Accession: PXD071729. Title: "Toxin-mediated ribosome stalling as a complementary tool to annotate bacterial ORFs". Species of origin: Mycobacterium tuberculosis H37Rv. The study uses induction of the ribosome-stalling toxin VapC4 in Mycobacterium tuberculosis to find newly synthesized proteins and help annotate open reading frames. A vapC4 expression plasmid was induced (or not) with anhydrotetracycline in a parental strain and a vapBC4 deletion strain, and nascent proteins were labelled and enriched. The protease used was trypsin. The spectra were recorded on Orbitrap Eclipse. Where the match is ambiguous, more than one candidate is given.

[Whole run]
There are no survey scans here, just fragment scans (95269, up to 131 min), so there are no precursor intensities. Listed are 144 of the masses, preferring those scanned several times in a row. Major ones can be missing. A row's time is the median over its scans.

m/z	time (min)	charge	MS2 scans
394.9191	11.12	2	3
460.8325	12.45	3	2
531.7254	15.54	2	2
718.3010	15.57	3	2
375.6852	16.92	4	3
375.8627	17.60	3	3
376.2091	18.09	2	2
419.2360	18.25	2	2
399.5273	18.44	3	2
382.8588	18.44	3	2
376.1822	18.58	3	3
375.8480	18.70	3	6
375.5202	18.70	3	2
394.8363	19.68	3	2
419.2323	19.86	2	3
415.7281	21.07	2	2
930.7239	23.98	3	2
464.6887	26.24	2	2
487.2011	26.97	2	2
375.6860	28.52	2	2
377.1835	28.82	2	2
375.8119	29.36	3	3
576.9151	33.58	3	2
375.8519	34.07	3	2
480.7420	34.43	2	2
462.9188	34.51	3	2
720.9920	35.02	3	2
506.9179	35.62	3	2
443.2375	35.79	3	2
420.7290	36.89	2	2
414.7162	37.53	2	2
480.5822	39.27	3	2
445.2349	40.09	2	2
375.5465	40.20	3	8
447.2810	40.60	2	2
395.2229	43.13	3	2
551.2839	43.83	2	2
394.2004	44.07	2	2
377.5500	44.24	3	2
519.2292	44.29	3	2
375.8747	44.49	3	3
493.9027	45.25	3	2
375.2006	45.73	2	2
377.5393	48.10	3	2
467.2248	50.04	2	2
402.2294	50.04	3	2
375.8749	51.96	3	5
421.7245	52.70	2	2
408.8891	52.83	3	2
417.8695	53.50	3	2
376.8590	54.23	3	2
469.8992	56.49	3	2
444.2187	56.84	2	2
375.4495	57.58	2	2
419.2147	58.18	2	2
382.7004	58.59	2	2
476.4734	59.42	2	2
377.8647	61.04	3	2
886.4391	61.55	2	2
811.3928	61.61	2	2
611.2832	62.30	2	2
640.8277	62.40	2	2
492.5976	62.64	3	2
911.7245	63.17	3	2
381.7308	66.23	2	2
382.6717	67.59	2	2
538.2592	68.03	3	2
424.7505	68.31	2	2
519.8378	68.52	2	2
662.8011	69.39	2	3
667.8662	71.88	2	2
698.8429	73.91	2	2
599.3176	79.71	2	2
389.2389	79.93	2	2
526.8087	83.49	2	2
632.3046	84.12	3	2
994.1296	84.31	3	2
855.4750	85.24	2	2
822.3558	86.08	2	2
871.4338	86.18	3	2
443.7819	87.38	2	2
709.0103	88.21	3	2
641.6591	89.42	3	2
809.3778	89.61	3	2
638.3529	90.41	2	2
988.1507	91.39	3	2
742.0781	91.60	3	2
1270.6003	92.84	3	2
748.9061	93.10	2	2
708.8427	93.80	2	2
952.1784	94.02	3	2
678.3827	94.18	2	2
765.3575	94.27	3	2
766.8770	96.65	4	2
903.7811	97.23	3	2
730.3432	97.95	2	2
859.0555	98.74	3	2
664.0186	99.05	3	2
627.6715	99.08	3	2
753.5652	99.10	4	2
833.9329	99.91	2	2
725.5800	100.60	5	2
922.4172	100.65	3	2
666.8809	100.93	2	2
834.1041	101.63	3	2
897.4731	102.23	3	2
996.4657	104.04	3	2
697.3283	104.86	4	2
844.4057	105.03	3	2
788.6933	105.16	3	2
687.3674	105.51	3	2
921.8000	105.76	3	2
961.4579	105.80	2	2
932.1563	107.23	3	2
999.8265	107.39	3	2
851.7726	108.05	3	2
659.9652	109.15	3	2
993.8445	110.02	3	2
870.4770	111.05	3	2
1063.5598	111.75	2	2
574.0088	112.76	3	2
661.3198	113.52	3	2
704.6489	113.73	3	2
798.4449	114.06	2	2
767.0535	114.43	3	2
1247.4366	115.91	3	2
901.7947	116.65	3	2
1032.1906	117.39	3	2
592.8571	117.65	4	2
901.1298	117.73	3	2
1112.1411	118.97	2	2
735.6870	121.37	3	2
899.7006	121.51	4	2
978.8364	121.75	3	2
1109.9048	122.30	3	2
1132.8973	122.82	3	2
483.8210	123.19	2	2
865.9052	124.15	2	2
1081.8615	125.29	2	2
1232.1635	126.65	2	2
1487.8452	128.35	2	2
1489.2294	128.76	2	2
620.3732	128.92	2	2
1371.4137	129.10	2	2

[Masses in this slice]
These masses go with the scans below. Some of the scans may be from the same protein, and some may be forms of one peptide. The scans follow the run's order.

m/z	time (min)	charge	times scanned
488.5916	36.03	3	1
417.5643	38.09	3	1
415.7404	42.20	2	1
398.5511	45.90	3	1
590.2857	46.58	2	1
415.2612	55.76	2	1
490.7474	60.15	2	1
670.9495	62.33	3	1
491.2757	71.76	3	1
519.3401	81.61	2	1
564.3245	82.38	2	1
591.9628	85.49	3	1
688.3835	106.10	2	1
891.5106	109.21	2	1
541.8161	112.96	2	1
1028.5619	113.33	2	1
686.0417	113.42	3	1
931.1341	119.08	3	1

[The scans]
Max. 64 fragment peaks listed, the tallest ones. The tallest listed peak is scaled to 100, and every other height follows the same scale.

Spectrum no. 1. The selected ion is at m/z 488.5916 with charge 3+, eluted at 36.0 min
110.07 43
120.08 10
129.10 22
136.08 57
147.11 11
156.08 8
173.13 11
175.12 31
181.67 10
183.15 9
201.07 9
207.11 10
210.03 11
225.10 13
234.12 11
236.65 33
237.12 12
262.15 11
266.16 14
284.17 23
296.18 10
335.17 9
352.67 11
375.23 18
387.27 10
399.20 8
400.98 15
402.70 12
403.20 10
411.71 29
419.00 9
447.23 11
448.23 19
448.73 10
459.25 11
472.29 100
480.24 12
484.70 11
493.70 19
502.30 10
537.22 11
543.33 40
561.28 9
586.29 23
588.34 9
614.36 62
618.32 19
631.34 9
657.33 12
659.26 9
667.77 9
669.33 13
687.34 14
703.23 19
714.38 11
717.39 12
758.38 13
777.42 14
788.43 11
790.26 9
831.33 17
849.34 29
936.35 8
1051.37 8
Sequence: RKDADTYAAPISR
How sure: 99%
Protein: Restriction endonuclease (Rv3190c, O53336)
Annotation:
110.07 43 unknown
120.08 10 unknown
129.10 22 unknown
136.08 57 imm. Y
147.11 11 unknown
156.08 8 unknown
173.13 11 unknown
175.12 31 y1
181.67 10 unknown
183.15 9 unknown
201.07 9 unknown
207.11 10 unknown
210.03 11 unknown
225.10 13 unknown
234.12 11 unknown
236.65 33 y4 2+
237.12 12 unknown
262.15 11 y2
266.16 14 unknown
284.17 23 unknown
296.18 10 unknown
335.17 9 b6-H2O 2+
352.67 11 unknown
375.23 18 y3
387.27 10 unknown
399.20 8 unknown
400.98 15 unknown
402.70 12 unknown
403.20 10 unknown
411.71 29 unknown
419.00 9 unknown
447.23 11 unknown
448.23 19 unknown
448.73 10 unknown
459.25 11 unknown
472.29 100 y4
480.24 12 unknown
484.70 11 unknown
493.70 19 unknown
502.30 10 unknown
537.22 11 unknown
543.33 40 y5
561.28 9 unknown
586.29 23 b5
588.34 9 unknown
614.36 62 y6
618.32 19 unknown
631.34 9 unknown
657.33 12 unknown
659.26 9 unknown
667.77 9 unknown
669.33 13 b6-H2O
687.34 14 b6
703.23 19 unknown
714.38 11 unknown
717.39 12 unknown
758.38 13 unknown
777.42 14 y7
788.43 11 unknown
790.26 9 unknown
831.33 17 unknown
849.34 29 unknown
936.35 8 unknown
1051.37 8 unknown

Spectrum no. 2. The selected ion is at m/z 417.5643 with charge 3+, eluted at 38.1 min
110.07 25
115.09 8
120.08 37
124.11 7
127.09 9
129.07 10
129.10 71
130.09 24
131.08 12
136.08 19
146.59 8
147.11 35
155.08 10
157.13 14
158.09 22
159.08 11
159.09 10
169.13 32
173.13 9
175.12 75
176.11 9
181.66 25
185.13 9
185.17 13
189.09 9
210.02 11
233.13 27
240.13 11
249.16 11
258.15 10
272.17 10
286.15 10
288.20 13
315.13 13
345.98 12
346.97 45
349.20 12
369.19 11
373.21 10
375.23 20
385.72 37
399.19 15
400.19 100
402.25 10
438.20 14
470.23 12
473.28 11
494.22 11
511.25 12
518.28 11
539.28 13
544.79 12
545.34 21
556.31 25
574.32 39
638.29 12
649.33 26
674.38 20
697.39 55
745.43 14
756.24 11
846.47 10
Sequence: EKFTAEELRK
How sure: 99%
Protein: Heparin-binding hemagglutinin (hbhA, P9WIP9)
Annotation:
110.07 25 unknown
115.09 8 unknown
120.08 37 imm. F
124.11 7 unknown
127.09 9 unknown
129.07 10 unknown
129.10 71 y1-H2O
130.09 24 y1-NH3
131.08 12 unknown
136.08 19 unknown
146.59 8 unknown
147.11 35 y1
155.08 10 unknown
157.13 14 unknown
158.09 22 unknown
159.08 11 unknown
159.09 10 unknown
169.13 32 unknown
173.13 9 unknown
175.12 75 unknown
176.11 9 unknown
181.66 25 unknown
185.13 9 unknown
185.17 13 unknown
189.09 9 unknown
210.02 11 unknown
233.13 27 unknown
240.13 11 b2-H2O
249.16 11 unknown
258.15 10 b2
272.17 10 unknown
286.15 10 unknown
288.20 13 unknown
315.13 13 unknown
345.98 12 unknown
346.97 45 unknown
349.20 12 unknown
369.19 11 unknown
373.21 10 y6 2+
375.23 20 unknown
385.72 37 unknown
399.19 15 unknown
400.19 100 unknown
402.25 10 unknown
438.20 14 unknown
470.23 12 unknown
473.28 11 unknown
494.22 11 unknown
511.25 12 unknown
518.28 11 unknown
539.28 13 unknown
544.79 12 unknown
545.34 21 y4
556.31 25 unknown
574.32 39 unknown
638.29 12 unknown
649.33 26 unknown
674.38 20 y5
697.39 55 unknown
745.43 14 y6
756.24 11 unknown
846.47 10 y7

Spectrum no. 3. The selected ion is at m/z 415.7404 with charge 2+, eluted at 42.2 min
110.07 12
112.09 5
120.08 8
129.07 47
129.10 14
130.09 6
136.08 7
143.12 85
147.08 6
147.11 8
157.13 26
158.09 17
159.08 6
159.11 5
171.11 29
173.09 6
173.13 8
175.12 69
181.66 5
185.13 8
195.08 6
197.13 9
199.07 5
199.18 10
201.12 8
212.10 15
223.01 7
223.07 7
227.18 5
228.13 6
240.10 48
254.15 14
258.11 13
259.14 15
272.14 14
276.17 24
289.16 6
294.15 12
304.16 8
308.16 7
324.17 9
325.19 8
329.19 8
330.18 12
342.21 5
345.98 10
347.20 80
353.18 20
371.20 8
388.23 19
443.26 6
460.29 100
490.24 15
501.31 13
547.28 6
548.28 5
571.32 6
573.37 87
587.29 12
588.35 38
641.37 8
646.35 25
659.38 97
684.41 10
Sequence: EQLLATR
How sure: 99%
Protein: Restriction endonuclease (Rv3190c, O53336)
Annotation:
110.07 12 unknown
112.09 5 imm. R-NH3
120.08 8 unknown
129.07 47 unknown
129.10 14 unknown
130.09 6 unknown
136.08 7 unknown
143.12 85 unknown
147.08 6 unknown
147.11 8 unknown
157.13 26 int. LA-CO
158.09 17 y1-NH3
159.08 6 unknown
159.11 5 unknown
171.11 29 unknown
173.09 6 int. AT
173.13 8 unknown
175.12 69 y1
181.66 5 unknown
185.13 8 int. LA
195.08 6 unknown
197.13 9 unknown
199.07 5 unknown
199.18 10 int. LL-CO
201.12 8 unknown
212.10 15 unknown
223.01 7 unknown
223.07 7 unknown
227.18 5 int. LL
228.13 6 unknown
240.10 48 b2-H2O
254.15 14 unknown
258.11 13 b2
259.14 15 y2-NH3
272.14 14 unknown
276.17 24 y2
289.16 6 unknown
294.15 12 unknown
304.16 8 unknown
308.16 7 unknown
324.17 9 unknown
325.19 8 unknown
329.19 8 y3-H2O
330.18 12 y3-NH3
342.21 5 y6-H2O 2+
345.98 10 unknown
347.20 80 y3
353.18 20 b3-H2O
371.20 8 unknown
388.23 19 unknown
443.26 6 y4-NH3
460.29 100 y4
490.24 15 unknown
501.31 13 unknown
547.28 6 unknown
548.28 5 unknown
571.32 6 unknown
573.37 87 y5
587.29 12 unknown
588.35 38 unknown
641.37 8 unknown
646.35 25 unknown
659.38 97 unknown
684.41 10 y6-NH3
Likely also present: AVASLVNR (2+), giving b2 171.11, y2 289.16, y3 388.23, y4 501.31, y5 588.35, y6 659.38

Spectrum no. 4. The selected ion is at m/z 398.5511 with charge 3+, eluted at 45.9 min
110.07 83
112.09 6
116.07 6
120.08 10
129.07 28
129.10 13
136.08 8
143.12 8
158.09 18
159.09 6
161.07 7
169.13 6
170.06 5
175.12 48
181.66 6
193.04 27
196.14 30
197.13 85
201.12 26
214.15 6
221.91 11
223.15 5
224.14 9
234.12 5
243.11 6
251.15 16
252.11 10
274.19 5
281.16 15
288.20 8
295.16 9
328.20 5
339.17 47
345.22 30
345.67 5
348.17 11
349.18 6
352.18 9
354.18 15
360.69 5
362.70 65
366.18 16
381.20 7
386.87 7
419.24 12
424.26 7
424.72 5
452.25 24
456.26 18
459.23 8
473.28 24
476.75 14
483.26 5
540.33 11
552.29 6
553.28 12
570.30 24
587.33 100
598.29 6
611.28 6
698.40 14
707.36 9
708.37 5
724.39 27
Sequence: QIDLHNQGLR
How sure: 99%
Protein: Restriction endonuclease (Rv3190c, O53336)
Annotation:
110.07 83 imm. H
112.09 6 imm. R-NH3
116.07 6 unknown
120.08 10 unknown
129.07 28 unknown
129.10 13 unknown
136.08 8 unknown
143.12 8 unknown
158.09 18 y1-NH3
159.09 6 unknown
161.07 7 unknown
169.13 6 unknown
170.06 5 unknown
175.12 48 y1
181.66 6 unknown
193.04 27 unknown
196.14 30 unknown
197.13 85 unknown
201.12 26 unknown
214.15 6 a2
221.91 11 unknown
223.15 5 int. LH-CO
224.14 9 b2-H2O
234.12 5 unknown
243.11 6 int. NQ
251.15 16 int. LH
252.11 10 int. HN
274.19 5 unknown
281.16 15 unknown
288.20 8 y2
295.16 9 b5-H2O 2+
328.20 5 y3-NH3
339.17 47 b3-H2O
345.22 30 y3
345.67 5 unknown
348.17 11 unknown
349.18 6 unknown
352.18 9 b6-H2O 2+
354.18 15 y6-NH3 2+
360.69 5 unknown
362.70 65 y6 2+
366.18 16 int. DLH
381.20 7 unknown
386.87 7 unknown
419.24 12 y7 2+
424.26 7 unknown
424.72 5 unknown
452.25 24 b4-H2O
456.26 18 y4-NH3
459.23 8 unknown
473.28 24 y4
476.75 14 y8 2+
483.26 5 unknown
540.33 11 unknown
552.29 6 unknown
553.28 12 unknown
570.30 24 y5-NH3
587.33 100 y5
598.29 6 unknown
611.28 6 unknown
698.40 14 unknown
707.36 9 y6-NH3
708.37 5 unknown
724.39 27 y6

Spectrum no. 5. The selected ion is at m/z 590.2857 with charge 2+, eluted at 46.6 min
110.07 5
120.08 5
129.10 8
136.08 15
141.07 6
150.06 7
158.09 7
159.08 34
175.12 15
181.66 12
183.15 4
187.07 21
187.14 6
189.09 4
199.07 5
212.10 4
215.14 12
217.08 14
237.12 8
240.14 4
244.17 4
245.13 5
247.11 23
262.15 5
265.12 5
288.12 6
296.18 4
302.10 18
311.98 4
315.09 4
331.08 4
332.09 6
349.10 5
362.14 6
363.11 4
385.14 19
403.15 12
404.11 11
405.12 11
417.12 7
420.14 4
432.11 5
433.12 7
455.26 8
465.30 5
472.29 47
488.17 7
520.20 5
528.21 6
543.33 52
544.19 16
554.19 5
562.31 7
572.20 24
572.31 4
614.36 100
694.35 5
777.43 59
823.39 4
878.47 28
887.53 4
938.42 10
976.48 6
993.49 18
Relative to scan 1, the neutral mass is about 284.20 Da lighter. Shared peaks include that scan's y1, y2, y4, y5, y6 and y7. Shifted by that mass: that scan's b5 to 302.10 (b3 here), b6 to 403.15 (b4 here).
Sequence: DADTYAAPISR
How sure: 99%
Protein: Restriction endonuclease (Rv3190c, O53336)
Annotation:
110.07 5 unknown
120.08 5 unknown
129.10 8 unknown
136.08 15 imm. Y
141.07 6 unknown
150.06 7 unknown
158.09 7 y1-NH3
159.08 34 a2
175.12 15 y1
181.66 12 unknown
183.15 4 unknown
187.07 21 b2
187.14 6 unknown
189.09 4 int. DT-CO
199.07 5 int. DT-H2O
212.10 4 unknown
215.14 12 unknown
217.08 14 int. DT
237.12 8 int. TY-CO
240.14 4 int. AAP
244.17 4 unknown
245.13 5 y2-NH3
247.11 23 int. TY-H2O
262.15 5 y2
265.12 5 int. TY
288.12 6 int. ADT
296.18 4 unknown
302.10 18 b3
311.98 4 unknown
315.09 4 unknown
331.08 4 unknown
332.09 6 unknown
349.10 5 unknown
362.14 6 unknown
363.11 4 unknown
385.14 19 b4-H2O
403.15 12 b4
404.11 11 unknown
405.12 11 unknown
417.12 7 unknown
420.14 4 unknown
432.11 5 unknown
433.12 7 unknown
455.26 8 y4-NH3
465.30 5 unknown
472.29 47 y4
488.17 7 unknown
520.20 5 unknown
528.21 6 unknown
543.33 52 y5
544.19 16 unknown
554.19 5 unknown
562.31 7 unknown
572.20 24 unknown
572.31 4 unknown
614.36 100 y6
694.35 5 unknown
777.43 59 y7
823.39 4 unknown
878.47 28 y8
887.53 4 unknown
938.42 10 unknown
976.48 6 y9-NH3
993.49 18 unknown

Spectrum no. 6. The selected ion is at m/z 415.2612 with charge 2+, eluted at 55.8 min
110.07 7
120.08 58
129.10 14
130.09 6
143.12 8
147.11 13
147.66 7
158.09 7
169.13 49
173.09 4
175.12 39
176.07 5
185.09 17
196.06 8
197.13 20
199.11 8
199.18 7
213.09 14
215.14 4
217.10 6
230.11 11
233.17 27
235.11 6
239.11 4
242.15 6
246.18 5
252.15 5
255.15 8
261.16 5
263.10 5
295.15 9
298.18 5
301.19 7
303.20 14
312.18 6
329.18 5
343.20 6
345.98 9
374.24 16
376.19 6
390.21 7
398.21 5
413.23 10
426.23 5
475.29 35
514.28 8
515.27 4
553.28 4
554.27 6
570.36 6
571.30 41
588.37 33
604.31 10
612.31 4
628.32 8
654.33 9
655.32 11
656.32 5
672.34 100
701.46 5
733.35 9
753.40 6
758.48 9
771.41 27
Sequence: AGLLTAGVK
How sure: 99%
Protein: ATPase BagA (bagA, P9WKX5)
Annotation:
110.07 7 unknown
120.08 58 unknown
129.10 14 y1-H2O
130.09 6 y1-NH3
143.12 8 unknown
147.11 13 y1
147.66 7 unknown
158.09 7 unknown
169.13 49 unknown
173.09 4 unknown
175.12 39 unknown
176.07 5 unknown
185.09 17 unknown
196.06 8 unknown
197.13 20 unknown
199.11 8 unknown
199.18 7 unknown
213.09 14 unknown
215.14 4 unknown
217.10 6 unknown
230.11 11 unknown
233.17 27 unknown
235.11 6 unknown
239.11 4 unknown
242.15 6 b3
246.18 5 y2
252.15 5 unknown
255.15 8 unknown
261.16 5 unknown
263.10 5 unknown
295.15 9 unknown
298.18 5 unknown
301.19 7 unknown
303.20 14 y3
312.18 6 unknown
329.18 5 unknown
343.20 6 unknown
345.98 9 unknown
374.24 16 y4
376.19 6 unknown
390.21 7 unknown
398.21 5 unknown
413.23 10 unknown
426.23 5 unknown
475.29 35 y5
514.28 8 unknown
515.27 4 unknown
553.28 4 unknown
554.27 6 unknown
570.36 6 y6-H2O
571.30 41 unknown
588.37 33 y6
604.31 10 unknown
612.31 4 unknown
628.32 8 unknown
654.33 9 unknown
655.32 11 unknown
656.32 5 unknown
672.34 100 unknown
701.46 5 y7
733.35 9 unknown
753.40 6 unknown
758.48 9 y8
771.41 27 unknown
Likely also present: IFDPVTGTTHR (3+), giving y1 175.12, b2 261.16, y2 312.18, b3 376.19, y3 413.23, y4 514.28, y5 571.30, y6 672.34, y7 771.41

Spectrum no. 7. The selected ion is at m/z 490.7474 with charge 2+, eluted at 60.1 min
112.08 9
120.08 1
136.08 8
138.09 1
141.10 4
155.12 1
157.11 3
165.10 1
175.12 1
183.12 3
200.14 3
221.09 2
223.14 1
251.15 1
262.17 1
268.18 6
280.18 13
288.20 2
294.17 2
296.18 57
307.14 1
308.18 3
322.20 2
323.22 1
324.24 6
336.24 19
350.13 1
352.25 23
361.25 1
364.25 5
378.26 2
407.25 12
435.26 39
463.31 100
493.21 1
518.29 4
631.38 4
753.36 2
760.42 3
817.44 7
Sequence: NIFIGEC[Carbamidomethyl]K
How sure: 90%
Protein: Restriction endonuclease (Rv3190c, O53336)
Annotation:
112.08 9 unknown
120.08 1 imm. F
136.08 8 unknown
138.09 1 unknown
141.10 4 unknown
155.12 1 unknown
157.11 3 unknown
165.10 1 unknown
175.12 1 unknown
183.12 3 unknown
200.14 3 a2
221.09 2 unknown
223.14 1 unknown
251.15 1 unknown
262.17 1 unknown
268.18 6 unknown
280.18 13 unknown
288.20 2 unknown
294.17 2 unknown
296.18 57 unknown
307.14 1 y2
308.18 3 unknown
322.20 2 unknown
323.22 1 unknown
324.24 6 unknown
336.24 19 unknown
350.13 1 unknown
352.25 23 unknown
361.25 1 unknown
364.25 5 unknown
378.26 2 unknown
407.25 12 unknown
435.26 39 unknown
463.31 100 unknown
493.21 1 y4
518.29 4 unknown
631.38 4 unknown
753.36 2 y6
760.42 3 unknown
817.44 7 unknown
Likely also present: YGELTELR (2+), giving y1 175.12, b2 221.09, y2 288.20, b3 350.13, y4 518.29, y5 631.38, y6 760.42, y7 817.44

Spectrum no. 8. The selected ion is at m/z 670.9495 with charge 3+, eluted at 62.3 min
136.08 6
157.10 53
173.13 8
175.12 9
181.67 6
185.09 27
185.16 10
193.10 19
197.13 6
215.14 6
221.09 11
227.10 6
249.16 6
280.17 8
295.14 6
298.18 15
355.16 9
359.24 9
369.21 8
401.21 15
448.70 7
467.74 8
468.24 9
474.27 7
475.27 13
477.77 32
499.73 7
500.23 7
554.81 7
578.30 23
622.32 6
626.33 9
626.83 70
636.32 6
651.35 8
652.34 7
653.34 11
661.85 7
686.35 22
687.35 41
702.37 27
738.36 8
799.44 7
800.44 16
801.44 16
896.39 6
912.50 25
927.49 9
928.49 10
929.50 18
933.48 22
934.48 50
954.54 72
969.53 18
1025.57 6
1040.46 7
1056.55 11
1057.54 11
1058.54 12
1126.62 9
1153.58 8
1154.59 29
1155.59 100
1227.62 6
Sequence: AGADQYEFTMHADGDPER selected as M+1
How sure: 25%
Protein: Restriction endonuclease (Rv3190c, O53336), if the peptide is right
Annotation:
136.08 6 imm. Y
157.10 53 unknown
173.13 8 unknown
175.12 9 y1
181.67 6 unknown
185.09 27 unknown
185.16 10 unknown
193.10 19 unknown
197.13 6 unknown
215.14 6 unknown
221.09 11 unknown
227.10 6 unknown
249.16 6 unknown
280.17 8 unknown
295.14 6 unknown
298.18 15 unknown
355.16 9 unknown
359.24 9 unknown
369.21 8 unknown
401.21 15 y3
448.70 7 y8 2+
467.74 8 unknown
468.24 9 unknown
474.27 7 unknown
475.27 13 unknown
477.77 32 unknown
499.73 7 unknown
500.23 7 unknown
554.81 7 unknown
578.30 23 unknown
622.32 6 unknown
626.33 9 unknown
626.83 70 unknown
636.32 6 unknown
651.35 8 unknown
652.34 7 unknown
653.34 11 unknown
661.85 7 unknown
686.35 22 unknown
687.35 41 unknown
702.37 27 unknown
738.36 8 unknown
799.44 7 unknown
800.44 16 unknown
801.44 16 unknown
896.39 6 y8
912.50 25 unknown
927.49 9 unknown
928.49 10 unknown
929.50 18 unknown
933.48 22 unknown
934.48 50 unknown
954.54 72 unknown
969.53 18 unknown
1025.57 6 unknown
1040.46 7 unknown
1056.55 11 unknown
1057.54 11 unknown
1058.54 12 unknown
1126.62 9 unknown
1153.58 8 unknown
1154.59 29 unknown
1155.59 100 unknown
1227.62 6 unknown

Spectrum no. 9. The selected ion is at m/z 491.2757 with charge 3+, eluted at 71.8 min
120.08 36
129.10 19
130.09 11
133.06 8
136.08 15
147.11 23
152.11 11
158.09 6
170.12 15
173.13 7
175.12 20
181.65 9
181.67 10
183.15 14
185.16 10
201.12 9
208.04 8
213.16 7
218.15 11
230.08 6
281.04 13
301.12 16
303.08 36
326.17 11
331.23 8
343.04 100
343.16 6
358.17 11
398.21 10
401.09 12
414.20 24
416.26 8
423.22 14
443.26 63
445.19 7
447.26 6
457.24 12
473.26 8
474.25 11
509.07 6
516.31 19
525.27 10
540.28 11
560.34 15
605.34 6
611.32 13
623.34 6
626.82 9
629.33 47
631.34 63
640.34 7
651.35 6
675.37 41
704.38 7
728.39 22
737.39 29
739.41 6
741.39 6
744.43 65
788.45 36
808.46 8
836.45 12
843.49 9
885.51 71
Sequence: NKDVTAVIDNAIAK
How sure: 99%
Protein: Restriction endonuclease (Rv3190c, O53336)
Annotation:
120.08 36 unknown
129.10 19 y1-H2O
130.09 11 y1-NH3
133.06 8 unknown
136.08 15 unknown
147.11 23 y1
152.11 11 unknown
158.09 6 unknown
170.12 15 unknown
173.13 7 unknown
175.12 20 unknown
181.65 9 unknown
181.67 10 unknown
183.15 14 unknown
185.16 10 unknown
201.12 9 y2-NH3
208.04 8 unknown
213.16 7 unknown
218.15 11 y2
230.08 6 unknown
281.04 13 unknown
301.12 16 int. DNA
303.08 36 unknown
326.17 11 unknown
331.23 8 y3
343.04 100 unknown
343.16 6 unknown
358.17 11 b3
398.21 10 unknown
401.09 12 unknown
414.20 24 int. IDNA
416.26 8 unknown
423.22 14 unknown
443.26 63 unknown
445.19 7 unknown
447.26 6 unknown
457.24 12 b4
473.26 8 unknown
474.25 11 unknown
509.07 6 unknown
516.31 19 y5
525.27 10 unknown
540.28 11 b5-H2O
560.34 15 unknown
605.34 6 unknown
611.32 13 b6-H2O
623.34 6 unknown
626.82 9 unknown
629.33 47 b6
631.34 63 y6
640.34 7 unknown
651.35 6 unknown
675.37 41 unknown
704.38 7 unknown
728.39 22 b7
737.39 29 unknown
739.41 6 unknown
741.39 6 unknown
744.43 65 y7
788.45 36 unknown
808.46 8 unknown
836.45 12 unknown
843.49 9 y8
885.51 71 unknown

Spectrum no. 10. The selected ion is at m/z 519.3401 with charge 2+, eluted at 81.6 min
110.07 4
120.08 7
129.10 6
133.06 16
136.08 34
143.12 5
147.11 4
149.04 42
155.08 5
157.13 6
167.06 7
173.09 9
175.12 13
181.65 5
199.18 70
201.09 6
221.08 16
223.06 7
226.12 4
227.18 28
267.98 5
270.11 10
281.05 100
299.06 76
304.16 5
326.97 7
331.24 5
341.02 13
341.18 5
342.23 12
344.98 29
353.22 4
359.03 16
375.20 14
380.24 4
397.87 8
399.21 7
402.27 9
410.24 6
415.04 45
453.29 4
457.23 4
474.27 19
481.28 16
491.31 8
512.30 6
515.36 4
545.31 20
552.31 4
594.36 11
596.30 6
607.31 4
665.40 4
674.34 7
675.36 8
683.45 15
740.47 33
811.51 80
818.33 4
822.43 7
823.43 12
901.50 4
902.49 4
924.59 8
Sequence: LLAGPALAIAK
How sure: 99%
Protein: Probable enoyl-CoA hydratase EchA10 (Enoyl hydrase) (Unsaturated acyl-CoA hydratase) (Crotonase) (echA10, O06542)
Annotation:
110.07 4 unknown
120.08 7 unknown
129.10 6 y1-H2O
133.06 16 unknown
136.08 34 unknown
143.12 5 unknown
147.11 4 y1
149.04 42 unknown
155.08 5 unknown
157.13 6 unknown
167.06 7 unknown
173.09 9 unknown
175.12 13 unknown
181.65 5 unknown
199.18 70 a2
201.09 6 unknown
221.08 16 unknown
223.06 7 unknown
226.12 4 int. AGP
227.18 28 b2
267.98 5 unknown
270.11 10 unknown
281.05 100 unknown
299.06 76 unknown
304.16 5 unknown
326.97 7 unknown
331.24 5 y3
341.02 13 unknown
341.18 5 unknown
342.23 12 y7 2+
344.98 29 unknown
353.22 4 int. PALA
359.03 16 unknown
375.20 14 unknown
380.24 4 unknown
397.87 8 unknown
399.21 7 unknown
402.27 9 y4
410.24 6 unknown
415.04 45 unknown
453.29 4 unknown
457.23 4 unknown
474.27 19 unknown
481.28 16 unknown
491.31 8 unknown
512.30 6 unknown
515.36 4 y5
545.31 20 unknown
552.31 4 unknown
594.36 11 unknown
596.30 6 unknown
607.31 4 unknown
665.40 4 unknown
674.34 7 unknown
675.36 8 unknown
683.45 15 y7
740.47 33 y8
811.51 80 y9
818.33 4 unknown
822.43 7 unknown
823.43 12 unknown
901.50 4 unknown
902.49 4 unknown
924.59 8 y10
Likely also present: LLDEVAGDAEAVAER (3+), giving y1 175.12, y2 304.16, y3 375.20, y4 474.27, y5 545.31, y6 674.34

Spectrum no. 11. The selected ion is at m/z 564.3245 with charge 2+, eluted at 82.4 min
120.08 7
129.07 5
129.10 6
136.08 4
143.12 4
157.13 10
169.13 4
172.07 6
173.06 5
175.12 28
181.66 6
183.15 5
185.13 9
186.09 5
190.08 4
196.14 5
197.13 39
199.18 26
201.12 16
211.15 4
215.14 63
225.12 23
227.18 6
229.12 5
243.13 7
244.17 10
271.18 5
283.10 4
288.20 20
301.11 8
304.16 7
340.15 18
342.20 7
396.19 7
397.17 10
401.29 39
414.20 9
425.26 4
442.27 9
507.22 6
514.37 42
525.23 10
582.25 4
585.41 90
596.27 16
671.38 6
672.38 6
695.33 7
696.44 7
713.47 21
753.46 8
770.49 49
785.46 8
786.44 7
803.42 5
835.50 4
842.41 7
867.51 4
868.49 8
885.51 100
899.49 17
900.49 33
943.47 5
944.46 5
Sequence: ELDGQALLLR
How sure: 99%
Protein: Probable enoyl-CoA hydratase EchA10 (Enoyl hydrase) (Unsaturated acyl-CoA hydratase) (Crotonase) (echA10, O06542)
Annotation:
120.08 7 unknown
129.07 5 unknown
129.10 6 unknown
136.08 4 unknown
143.12 4 unknown
157.13 10 int. AL-CO
169.13 4 unknown
172.07 6 unknown
173.06 5 int. DG
175.12 28 y1
181.66 6 unknown
183.15 5 unknown
185.13 9 int. AL
186.09 5 int. GQ
190.08 4 unknown
196.14 5 unknown
197.13 39 unknown
199.18 26 int. LL-CO
201.12 16 int. LD-CO
211.15 4 unknown
215.14 63 a2
225.12 23 b2-H2O
227.18 6 int. LL
229.12 5 int. LD
243.13 7 b2
244.17 10 unknown
271.18 5 y2-NH3
283.10 4 unknown
288.20 20 y2
301.11 8 int. DGQ
304.16 7 unknown
340.15 18 b3-H2O
342.20 7 unknown
396.19 7 unknown
397.17 10 b4-H2O
401.29 39 y3
414.20 9 int. LDGQ
425.26 4 unknown
442.27 9 unknown
507.22 6 unknown
514.37 42 y4
525.23 10 b5-H2O
582.25 4 unknown
585.41 90 y5
596.27 16 b6-H2O
671.38 6 unknown
672.38 6 unknown
695.33 7 unknown
696.44 7 y6-NH3
713.47 21 y6
753.46 8 y7-NH3
770.49 49 y7
785.46 8 unknown
786.44 7 unknown
803.42 5 unknown
835.50 4 unknown
842.41 7 unknown
867.51 4 y8-H2O
868.49 8 y8-NH3
885.51 100 y8
899.49 17 unknown
900.49 33 unknown
943.47 5 unknown
944.46 5 unknown

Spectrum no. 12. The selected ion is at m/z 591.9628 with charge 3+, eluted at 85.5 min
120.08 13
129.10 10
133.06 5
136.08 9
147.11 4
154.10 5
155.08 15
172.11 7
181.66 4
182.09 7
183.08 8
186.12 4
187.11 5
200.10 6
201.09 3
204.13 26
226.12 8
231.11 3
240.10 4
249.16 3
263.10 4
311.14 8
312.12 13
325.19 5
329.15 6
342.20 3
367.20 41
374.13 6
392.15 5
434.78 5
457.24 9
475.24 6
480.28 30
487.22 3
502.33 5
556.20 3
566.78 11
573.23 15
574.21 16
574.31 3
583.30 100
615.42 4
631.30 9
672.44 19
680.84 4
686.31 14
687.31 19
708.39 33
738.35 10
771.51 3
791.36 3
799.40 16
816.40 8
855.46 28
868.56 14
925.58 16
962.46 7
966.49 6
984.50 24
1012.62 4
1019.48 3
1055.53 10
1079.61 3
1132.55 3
Sequence: no peptide assigned
Part of the spectrum fits: QAEFDILYGK (2+), giving y1 147.11, b2 200.10, y2 204.13, b3 329.15, y3 367.20, y4 480.28, y6 708.39, y7 855.46, y8 984.50, y9 1055.53

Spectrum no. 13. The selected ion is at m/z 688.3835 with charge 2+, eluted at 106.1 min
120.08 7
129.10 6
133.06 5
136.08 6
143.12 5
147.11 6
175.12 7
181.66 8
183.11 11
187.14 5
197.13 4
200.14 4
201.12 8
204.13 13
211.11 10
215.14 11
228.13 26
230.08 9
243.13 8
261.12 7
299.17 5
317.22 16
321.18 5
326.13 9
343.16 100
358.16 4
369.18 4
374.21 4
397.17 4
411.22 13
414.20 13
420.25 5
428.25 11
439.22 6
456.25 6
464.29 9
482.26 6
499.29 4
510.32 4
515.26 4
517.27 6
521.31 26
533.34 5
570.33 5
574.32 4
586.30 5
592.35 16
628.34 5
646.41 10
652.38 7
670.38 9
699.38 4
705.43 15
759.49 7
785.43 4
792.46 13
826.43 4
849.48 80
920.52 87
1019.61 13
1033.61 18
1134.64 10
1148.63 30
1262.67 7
Sequence: LNDLAGSLAGFLGK
How sure: 99%
Protein: Restriction endonuclease (Rv3190c, O53336)
Annotation:
120.08 7 imm. F
129.10 6 y1-H2O
133.06 5 unknown
136.08 6 unknown
143.12 5 unknown
147.11 6 y1
175.12 7 unknown
181.66 8 unknown
183.11 11 int. SL-H2O
187.14 5 unknown
197.13 4 unknown
200.14 4 a2
201.12 8 int. SL
204.13 13 y2
211.11 10 b2-NH3
215.14 11 unknown
228.13 26 b2
230.08 9 int. ND
243.13 8 unknown
261.12 7 unknown
299.17 5 unknown
317.22 16 y3
321.18 5 unknown
326.13 9 b3-NH3
343.16 100 b3
358.16 4 unknown
369.18 4 unknown
374.21 4 unknown
397.17 4 unknown
411.22 13 unknown
414.20 13 int. NDLA
420.25 5 unknown
428.25 11 a4
439.22 6 b4-NH3
456.25 6 b4
464.29 9 y4
482.26 6 unknown
499.29 4 unknown
510.32 4 unknown
515.26 4 unknown
517.27 6 unknown
521.31 26 y5
533.34 5 unknown
570.33 5 unknown
574.32 4 unknown
586.30 5 unknown
592.35 16 y6
628.34 5 unknown
646.41 10 unknown
652.38 7 unknown
670.38 9 unknown
699.38 4 unknown
705.43 15 y7
759.49 7 unknown
785.43 4 unknown
792.46 13 y8
826.43 4 unknown
849.48 80 y9
920.52 87 y10
1019.61 13 unknown
1033.61 18 y11
1134.64 10 unknown
1148.63 30 y12
1262.67 7 y13

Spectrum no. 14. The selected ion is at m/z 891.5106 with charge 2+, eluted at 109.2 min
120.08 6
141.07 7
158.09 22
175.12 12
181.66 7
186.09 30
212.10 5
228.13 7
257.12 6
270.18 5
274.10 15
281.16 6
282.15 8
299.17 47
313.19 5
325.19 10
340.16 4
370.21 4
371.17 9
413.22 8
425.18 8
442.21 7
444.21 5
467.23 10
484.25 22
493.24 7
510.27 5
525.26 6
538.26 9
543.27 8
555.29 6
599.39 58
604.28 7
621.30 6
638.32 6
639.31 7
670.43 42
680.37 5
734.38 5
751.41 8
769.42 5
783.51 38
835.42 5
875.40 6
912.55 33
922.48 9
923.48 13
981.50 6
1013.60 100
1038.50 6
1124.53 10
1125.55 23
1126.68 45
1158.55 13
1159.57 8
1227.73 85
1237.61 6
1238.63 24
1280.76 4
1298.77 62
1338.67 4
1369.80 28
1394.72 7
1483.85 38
Sequence: NAINAATLTELAPTLLR
How sure: 99%
Protein: Probable enoyl-CoA hydratase EchA10 (Enoyl hydrase) (Unsaturated acyl-CoA hydratase) (Crotonase) (echA10, O06542)
Annotation:
120.08 6 unknown
141.07 7 unknown
158.09 22 a2
175.12 12 y1
181.66 7 unknown
186.09 30 b2
212.10 5 unknown
228.13 7 int. IN
257.12 6 int. NAA
270.18 5 unknown
274.10 15 unknown
281.16 6 b3-H2O
282.15 8 b3-NH3
299.17 47 b3
313.19 5 unknown
325.19 10 unknown
340.16 4 unknown
370.21 4 int. AINA
371.17 9 unknown
413.22 8 b4
425.18 8 unknown
442.21 7 unknown
444.21 5 unknown
467.23 10 b5-NH3
484.25 22 b5
493.24 7 unknown
510.27 5 unknown
525.26 6 unknown
538.26 9 b6-NH3
543.27 8 unknown
555.29 6 b6
599.39 58 y5
604.28 7 unknown
621.30 6 unknown
638.32 6 b7-H2O
639.31 7 b7-NH3
670.43 42 y6
680.37 5 unknown
734.38 5 unknown
751.41 8 b8-H2O
769.42 5 b8
783.51 38 y7
835.42 5 unknown
875.40 6 unknown
912.55 33 y8
922.48 9 unknown
923.48 13 unknown
981.50 6 b10-H2O
1013.60 100 y9
1038.50 6 unknown
1124.53 10 unknown
1125.55 23 unknown
1126.68 45 y10
1158.55 13 unknown
1159.57 8 unknown
1227.73 85 y11
1237.61 6 unknown
1238.63 24 unknown
1280.76 4 y12-H2O
1298.77 62 y12
1338.67 4 unknown
1369.80 28 y13
1394.72 7 unknown
1483.85 38 y14

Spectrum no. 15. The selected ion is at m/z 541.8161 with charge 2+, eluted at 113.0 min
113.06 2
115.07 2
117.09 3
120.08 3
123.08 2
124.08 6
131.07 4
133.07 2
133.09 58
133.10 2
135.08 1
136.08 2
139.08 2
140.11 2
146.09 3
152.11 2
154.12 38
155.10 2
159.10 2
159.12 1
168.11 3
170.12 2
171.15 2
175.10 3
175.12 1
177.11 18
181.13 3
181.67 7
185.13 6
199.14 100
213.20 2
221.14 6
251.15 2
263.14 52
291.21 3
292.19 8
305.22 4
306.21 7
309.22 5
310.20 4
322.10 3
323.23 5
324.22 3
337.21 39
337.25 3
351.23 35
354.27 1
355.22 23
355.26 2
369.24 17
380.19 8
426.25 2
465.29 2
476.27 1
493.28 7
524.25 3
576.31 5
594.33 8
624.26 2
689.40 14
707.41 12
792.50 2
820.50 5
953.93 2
Sequence: EIHLTLIPF
How sure: 98%
Protein: Restriction endonuclease (Rv3190c, O53336)
Annotation:
113.06 2 unknown
115.07 2 unknown
117.09 3 unknown
120.08 3 imm. F
123.08 2 unknown
124.08 6 unknown
131.07 4 unknown
133.07 2 unknown
133.09 58 unknown
133.10 2 unknown
135.08 1 unknown
136.08 2 unknown
139.08 2 unknown
140.11 2 unknown
146.09 3 unknown
152.11 2 unknown
154.12 38 unknown
155.10 2 unknown
159.10 2 unknown
159.12 1 unknown
168.11 3 unknown
170.12 2 unknown
171.15 2 unknown
175.10 3 unknown
175.12 1 unknown
177.11 18 unknown
181.13 3 unknown
181.67 7 unknown
185.13 6 unknown
199.14 100 unknown
213.20 2 unknown
221.14 6 unknown
251.15 2 unknown
263.14 52 y2
291.21 3 unknown
292.19 8 unknown
305.22 4 unknown
306.21 7 unknown
309.22 5 unknown
310.20 4 unknown
322.10 3 unknown
323.23 5 unknown
324.22 3 unknown
337.21 39 unknown
337.25 3 unknown
351.23 35 unknown
354.27 1 unknown
355.22 23 unknown
355.26 2 unknown
369.24 17 unknown
380.19 8 b3
426.25 2 unknown
465.29 2 a4
476.27 1 unknown
493.28 7 b4
524.25 3 unknown
576.31 5 b5-H2O
594.33 8 b5
624.26 2 unknown
689.40 14 b6-H2O
707.41 12 b6
792.50 2 a7
820.50 5 b7
953.93 2 unknown

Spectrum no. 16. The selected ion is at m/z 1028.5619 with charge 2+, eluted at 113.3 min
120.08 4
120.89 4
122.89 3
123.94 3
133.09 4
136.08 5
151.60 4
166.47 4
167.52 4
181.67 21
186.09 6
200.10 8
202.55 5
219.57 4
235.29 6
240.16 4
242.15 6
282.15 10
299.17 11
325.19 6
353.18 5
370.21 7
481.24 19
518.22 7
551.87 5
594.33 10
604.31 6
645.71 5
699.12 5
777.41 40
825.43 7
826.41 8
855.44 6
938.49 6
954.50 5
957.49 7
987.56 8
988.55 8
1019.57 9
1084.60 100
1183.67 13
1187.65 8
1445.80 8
Sequence: QGIAQLFDVPPLPYQELK
How sure: 90%
Protein: ATPase BagA (bagA, P9WKX5)
Annotation:
120.08 4 imm. F
120.89 4 unknown
122.89 3 unknown
123.94 3 unknown
133.09 4 unknown
136.08 5 imm. Y
151.60 4 unknown
166.47 4 unknown
167.52 4 unknown
181.67 21 unknown
186.09 6 b2
200.10 8 int. AQ
202.55 5 unknown
219.57 4 unknown
235.29 6 unknown
240.16 4 unknown
242.15 6 int. QL
282.15 10 b3-NH3
299.17 11 b3
325.19 6 unknown
353.18 5 b4-NH3
370.21 7 b4
481.24 19 b5-NH3
518.22 7 int. PYQE
551.87 5 unknown
594.33 10 b6-NH3
604.31 6 unknown
645.71 5 unknown
699.12 5 unknown
777.41 40 y6
825.43 7 unknown
826.41 8 unknown
855.44 6 b8-H2O
938.49 6 unknown
954.50 5 b9-H2O
957.49 7 unknown
987.56 8 y8
988.55 8 unknown
1019.57 9 unknown
1084.60 100 y9
1183.67 13 y10
1187.65 8 unknown
1445.80 8 unknown

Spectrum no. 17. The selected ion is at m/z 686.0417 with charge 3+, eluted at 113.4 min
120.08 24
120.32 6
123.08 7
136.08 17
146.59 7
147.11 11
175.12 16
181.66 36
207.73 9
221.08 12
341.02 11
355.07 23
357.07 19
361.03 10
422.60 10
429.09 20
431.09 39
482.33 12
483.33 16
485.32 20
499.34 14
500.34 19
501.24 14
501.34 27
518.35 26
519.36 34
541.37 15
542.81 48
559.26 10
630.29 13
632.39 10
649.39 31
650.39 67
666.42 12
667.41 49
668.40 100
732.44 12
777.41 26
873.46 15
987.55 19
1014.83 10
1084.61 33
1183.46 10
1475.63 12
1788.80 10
The same neutral mass as scan 16, in a different charge state and at about the same time. The peaks in common include that scan's y6, y8 and y9.
Sequence: QGIAQLFDVPPLPYQELK
How sure: 90%
Protein: ATPase BagA (bagA, P9WKX5)
Annotation:
120.08 24 imm. F
120.32 6 unknown
123.08 7 unknown
136.08 17 imm. Y
146.59 7 unknown
147.11 11 y1
175.12 16 unknown
181.66 36 unknown
207.73 9 unknown
221.08 12 unknown
341.02 11 unknown
355.07 23 unknown
357.07 19 unknown
361.03 10 unknown
422.60 10 unknown
429.09 20 unknown
431.09 39 unknown
482.33 12 unknown
483.33 16 unknown
485.32 20 unknown
499.34 14 unknown
500.34 19 unknown
501.24 14 unknown
501.34 27 unknown
518.35 26 unknown
519.36 34 unknown
541.37 15 unknown
542.81 48 y9 2+
559.26 10 unknown
630.29 13 unknown
632.39 10 unknown
649.39 31 unknown
650.39 67 unknown
666.42 12 unknown
667.41 49 unknown
668.40 100 unknown
732.44 12 unknown
777.41 26 y6
873.46 15 b8
987.55 19 y8
1014.83 10 unknown
1084.61 33 y9
1183.46 10 unknown
1475.63 12 unknown
1788.80 10 unknown

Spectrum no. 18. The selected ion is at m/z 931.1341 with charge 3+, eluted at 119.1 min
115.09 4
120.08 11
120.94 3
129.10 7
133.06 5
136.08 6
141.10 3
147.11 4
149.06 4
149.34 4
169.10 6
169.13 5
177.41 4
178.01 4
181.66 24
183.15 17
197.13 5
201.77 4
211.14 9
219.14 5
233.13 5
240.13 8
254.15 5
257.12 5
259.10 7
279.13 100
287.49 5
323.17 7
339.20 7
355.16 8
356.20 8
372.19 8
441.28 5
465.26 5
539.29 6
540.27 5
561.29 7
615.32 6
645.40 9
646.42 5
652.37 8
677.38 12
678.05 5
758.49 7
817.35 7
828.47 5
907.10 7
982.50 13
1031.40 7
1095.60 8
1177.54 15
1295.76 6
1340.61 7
Sequence: VPAAEALSWGLVSAVYPAADFDAEVDK
How sure: 90%
Protein: Probable enoyl-CoA hydratase EchA10 (Enoyl hydrase) (Unsaturated acyl-CoA hydratase) (Crotonase) (echA10, O06542)
Annotation:
115.09 4 unknown
120.08 11 imm. F
120.94 3 unknown
129.10 7 y1-H2O
133.06 5 unknown
136.08 6 imm. Y
141.10 3 unknown
147.11 4 y1
149.06 4 unknown
149.34 4 unknown
169.10 6 unknown
169.13 5 a2
177.41 4 unknown
178.01 4 unknown
181.66 24 unknown
183.15 17 unknown
197.13 5 b2
201.77 4 unknown
211.14 9 unknown
219.14 5 unknown
233.13 5 unknown
240.13 8 int. PAA
254.15 5 unknown
257.12 5 unknown
259.10 7 unknown
279.13 100 unknown
287.49 5 unknown
323.17 7 unknown
339.20 7 b4
355.16 8 int. PAAD
356.20 8 unknown
372.19 8 unknown
441.28 5 unknown
465.26 5 unknown
539.29 6 b6
540.27 5 unknown
561.29 7 y5
615.32 6 unknown
645.40 9 unknown
646.42 5 unknown
652.37 8 b7
677.38 12 unknown
678.05 5 unknown
758.49 7 unknown
817.35 7 unknown
828.47 5 unknown
907.10 7 unknown
982.50 13 b10
1031.40 7 unknown
1095.60 8 b11
1177.54 15 y11
1295.76 6 unknown
1340.61 7 y12

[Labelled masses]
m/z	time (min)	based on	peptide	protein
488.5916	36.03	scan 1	RKDADTYAAPISR	Restriction endonuclease (O53336)
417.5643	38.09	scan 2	EKFTAEELRK	hbhA
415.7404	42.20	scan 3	EQLLATR	Restriction endonuclease (O53336)
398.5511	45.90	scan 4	QIDLHNQGLR	Restriction endonuclease (O53336)
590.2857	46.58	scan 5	DADTYAAPISR	Restriction endonuclease (O53336)
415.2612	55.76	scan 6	AGLLTAGVK	bagA
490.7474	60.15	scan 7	NIFIGEC[Carbamidomethyl]K	Restriction endonuclease (O53336)
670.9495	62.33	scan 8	AGADQYEFTMHADGDPER selected as M+1 (only a guess)	Restriction endonuclease (O53336), if the peptide is right
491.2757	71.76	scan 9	NKDVTAVIDNAIAK	Restriction endonuclease (O53336)
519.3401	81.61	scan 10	LLAGPALAIAK	echA10
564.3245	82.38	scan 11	ELDGQALLLR	echA10
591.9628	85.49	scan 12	no label	-
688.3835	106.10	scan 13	LNDLAGSLAGFLGK	Restriction endonuclease (O53336)
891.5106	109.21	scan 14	NAINAATLTELAPTLLR	echA10
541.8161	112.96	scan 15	EIHLTLIPF	Restriction endonuclease (O53336)
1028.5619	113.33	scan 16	QGIAQLFDVPPLPYQELK	bagA
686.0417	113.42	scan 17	QGIAQLFDVPPLPYQELK	bagA
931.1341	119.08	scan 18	VPAAEALSWGLVSAVYPAADFDAEVDK	echA10

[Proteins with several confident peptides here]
- Scans 1, 3, 4, 5, 7, 9, 13 and 15: 8 peptides of Restriction endonuclease (Rv3190c, O53336). These scans cover residues 12-25, 166-175, 187-193, 206-218, 312-319, 353-366 and 399-407 of its 421 residues. Scan 8 may belong here too.
- Scans 6, 16 and 17: 2 peptides of ATPase BagA (bagA, P9WKX5). These scans cover residues 61-78 and 267-275 of its 340 residues.
- Scans 10, 11, 14 and 18: 4 peptides of Probable enoyl-CoA hydratase EchA10 (Enoyl hydrase) (Unsaturated acyl-CoA hydratase) (Crotonase) (echA10, O06542). These scans cover residues 176-202, 207-217 and 220-246 of its 268 residues.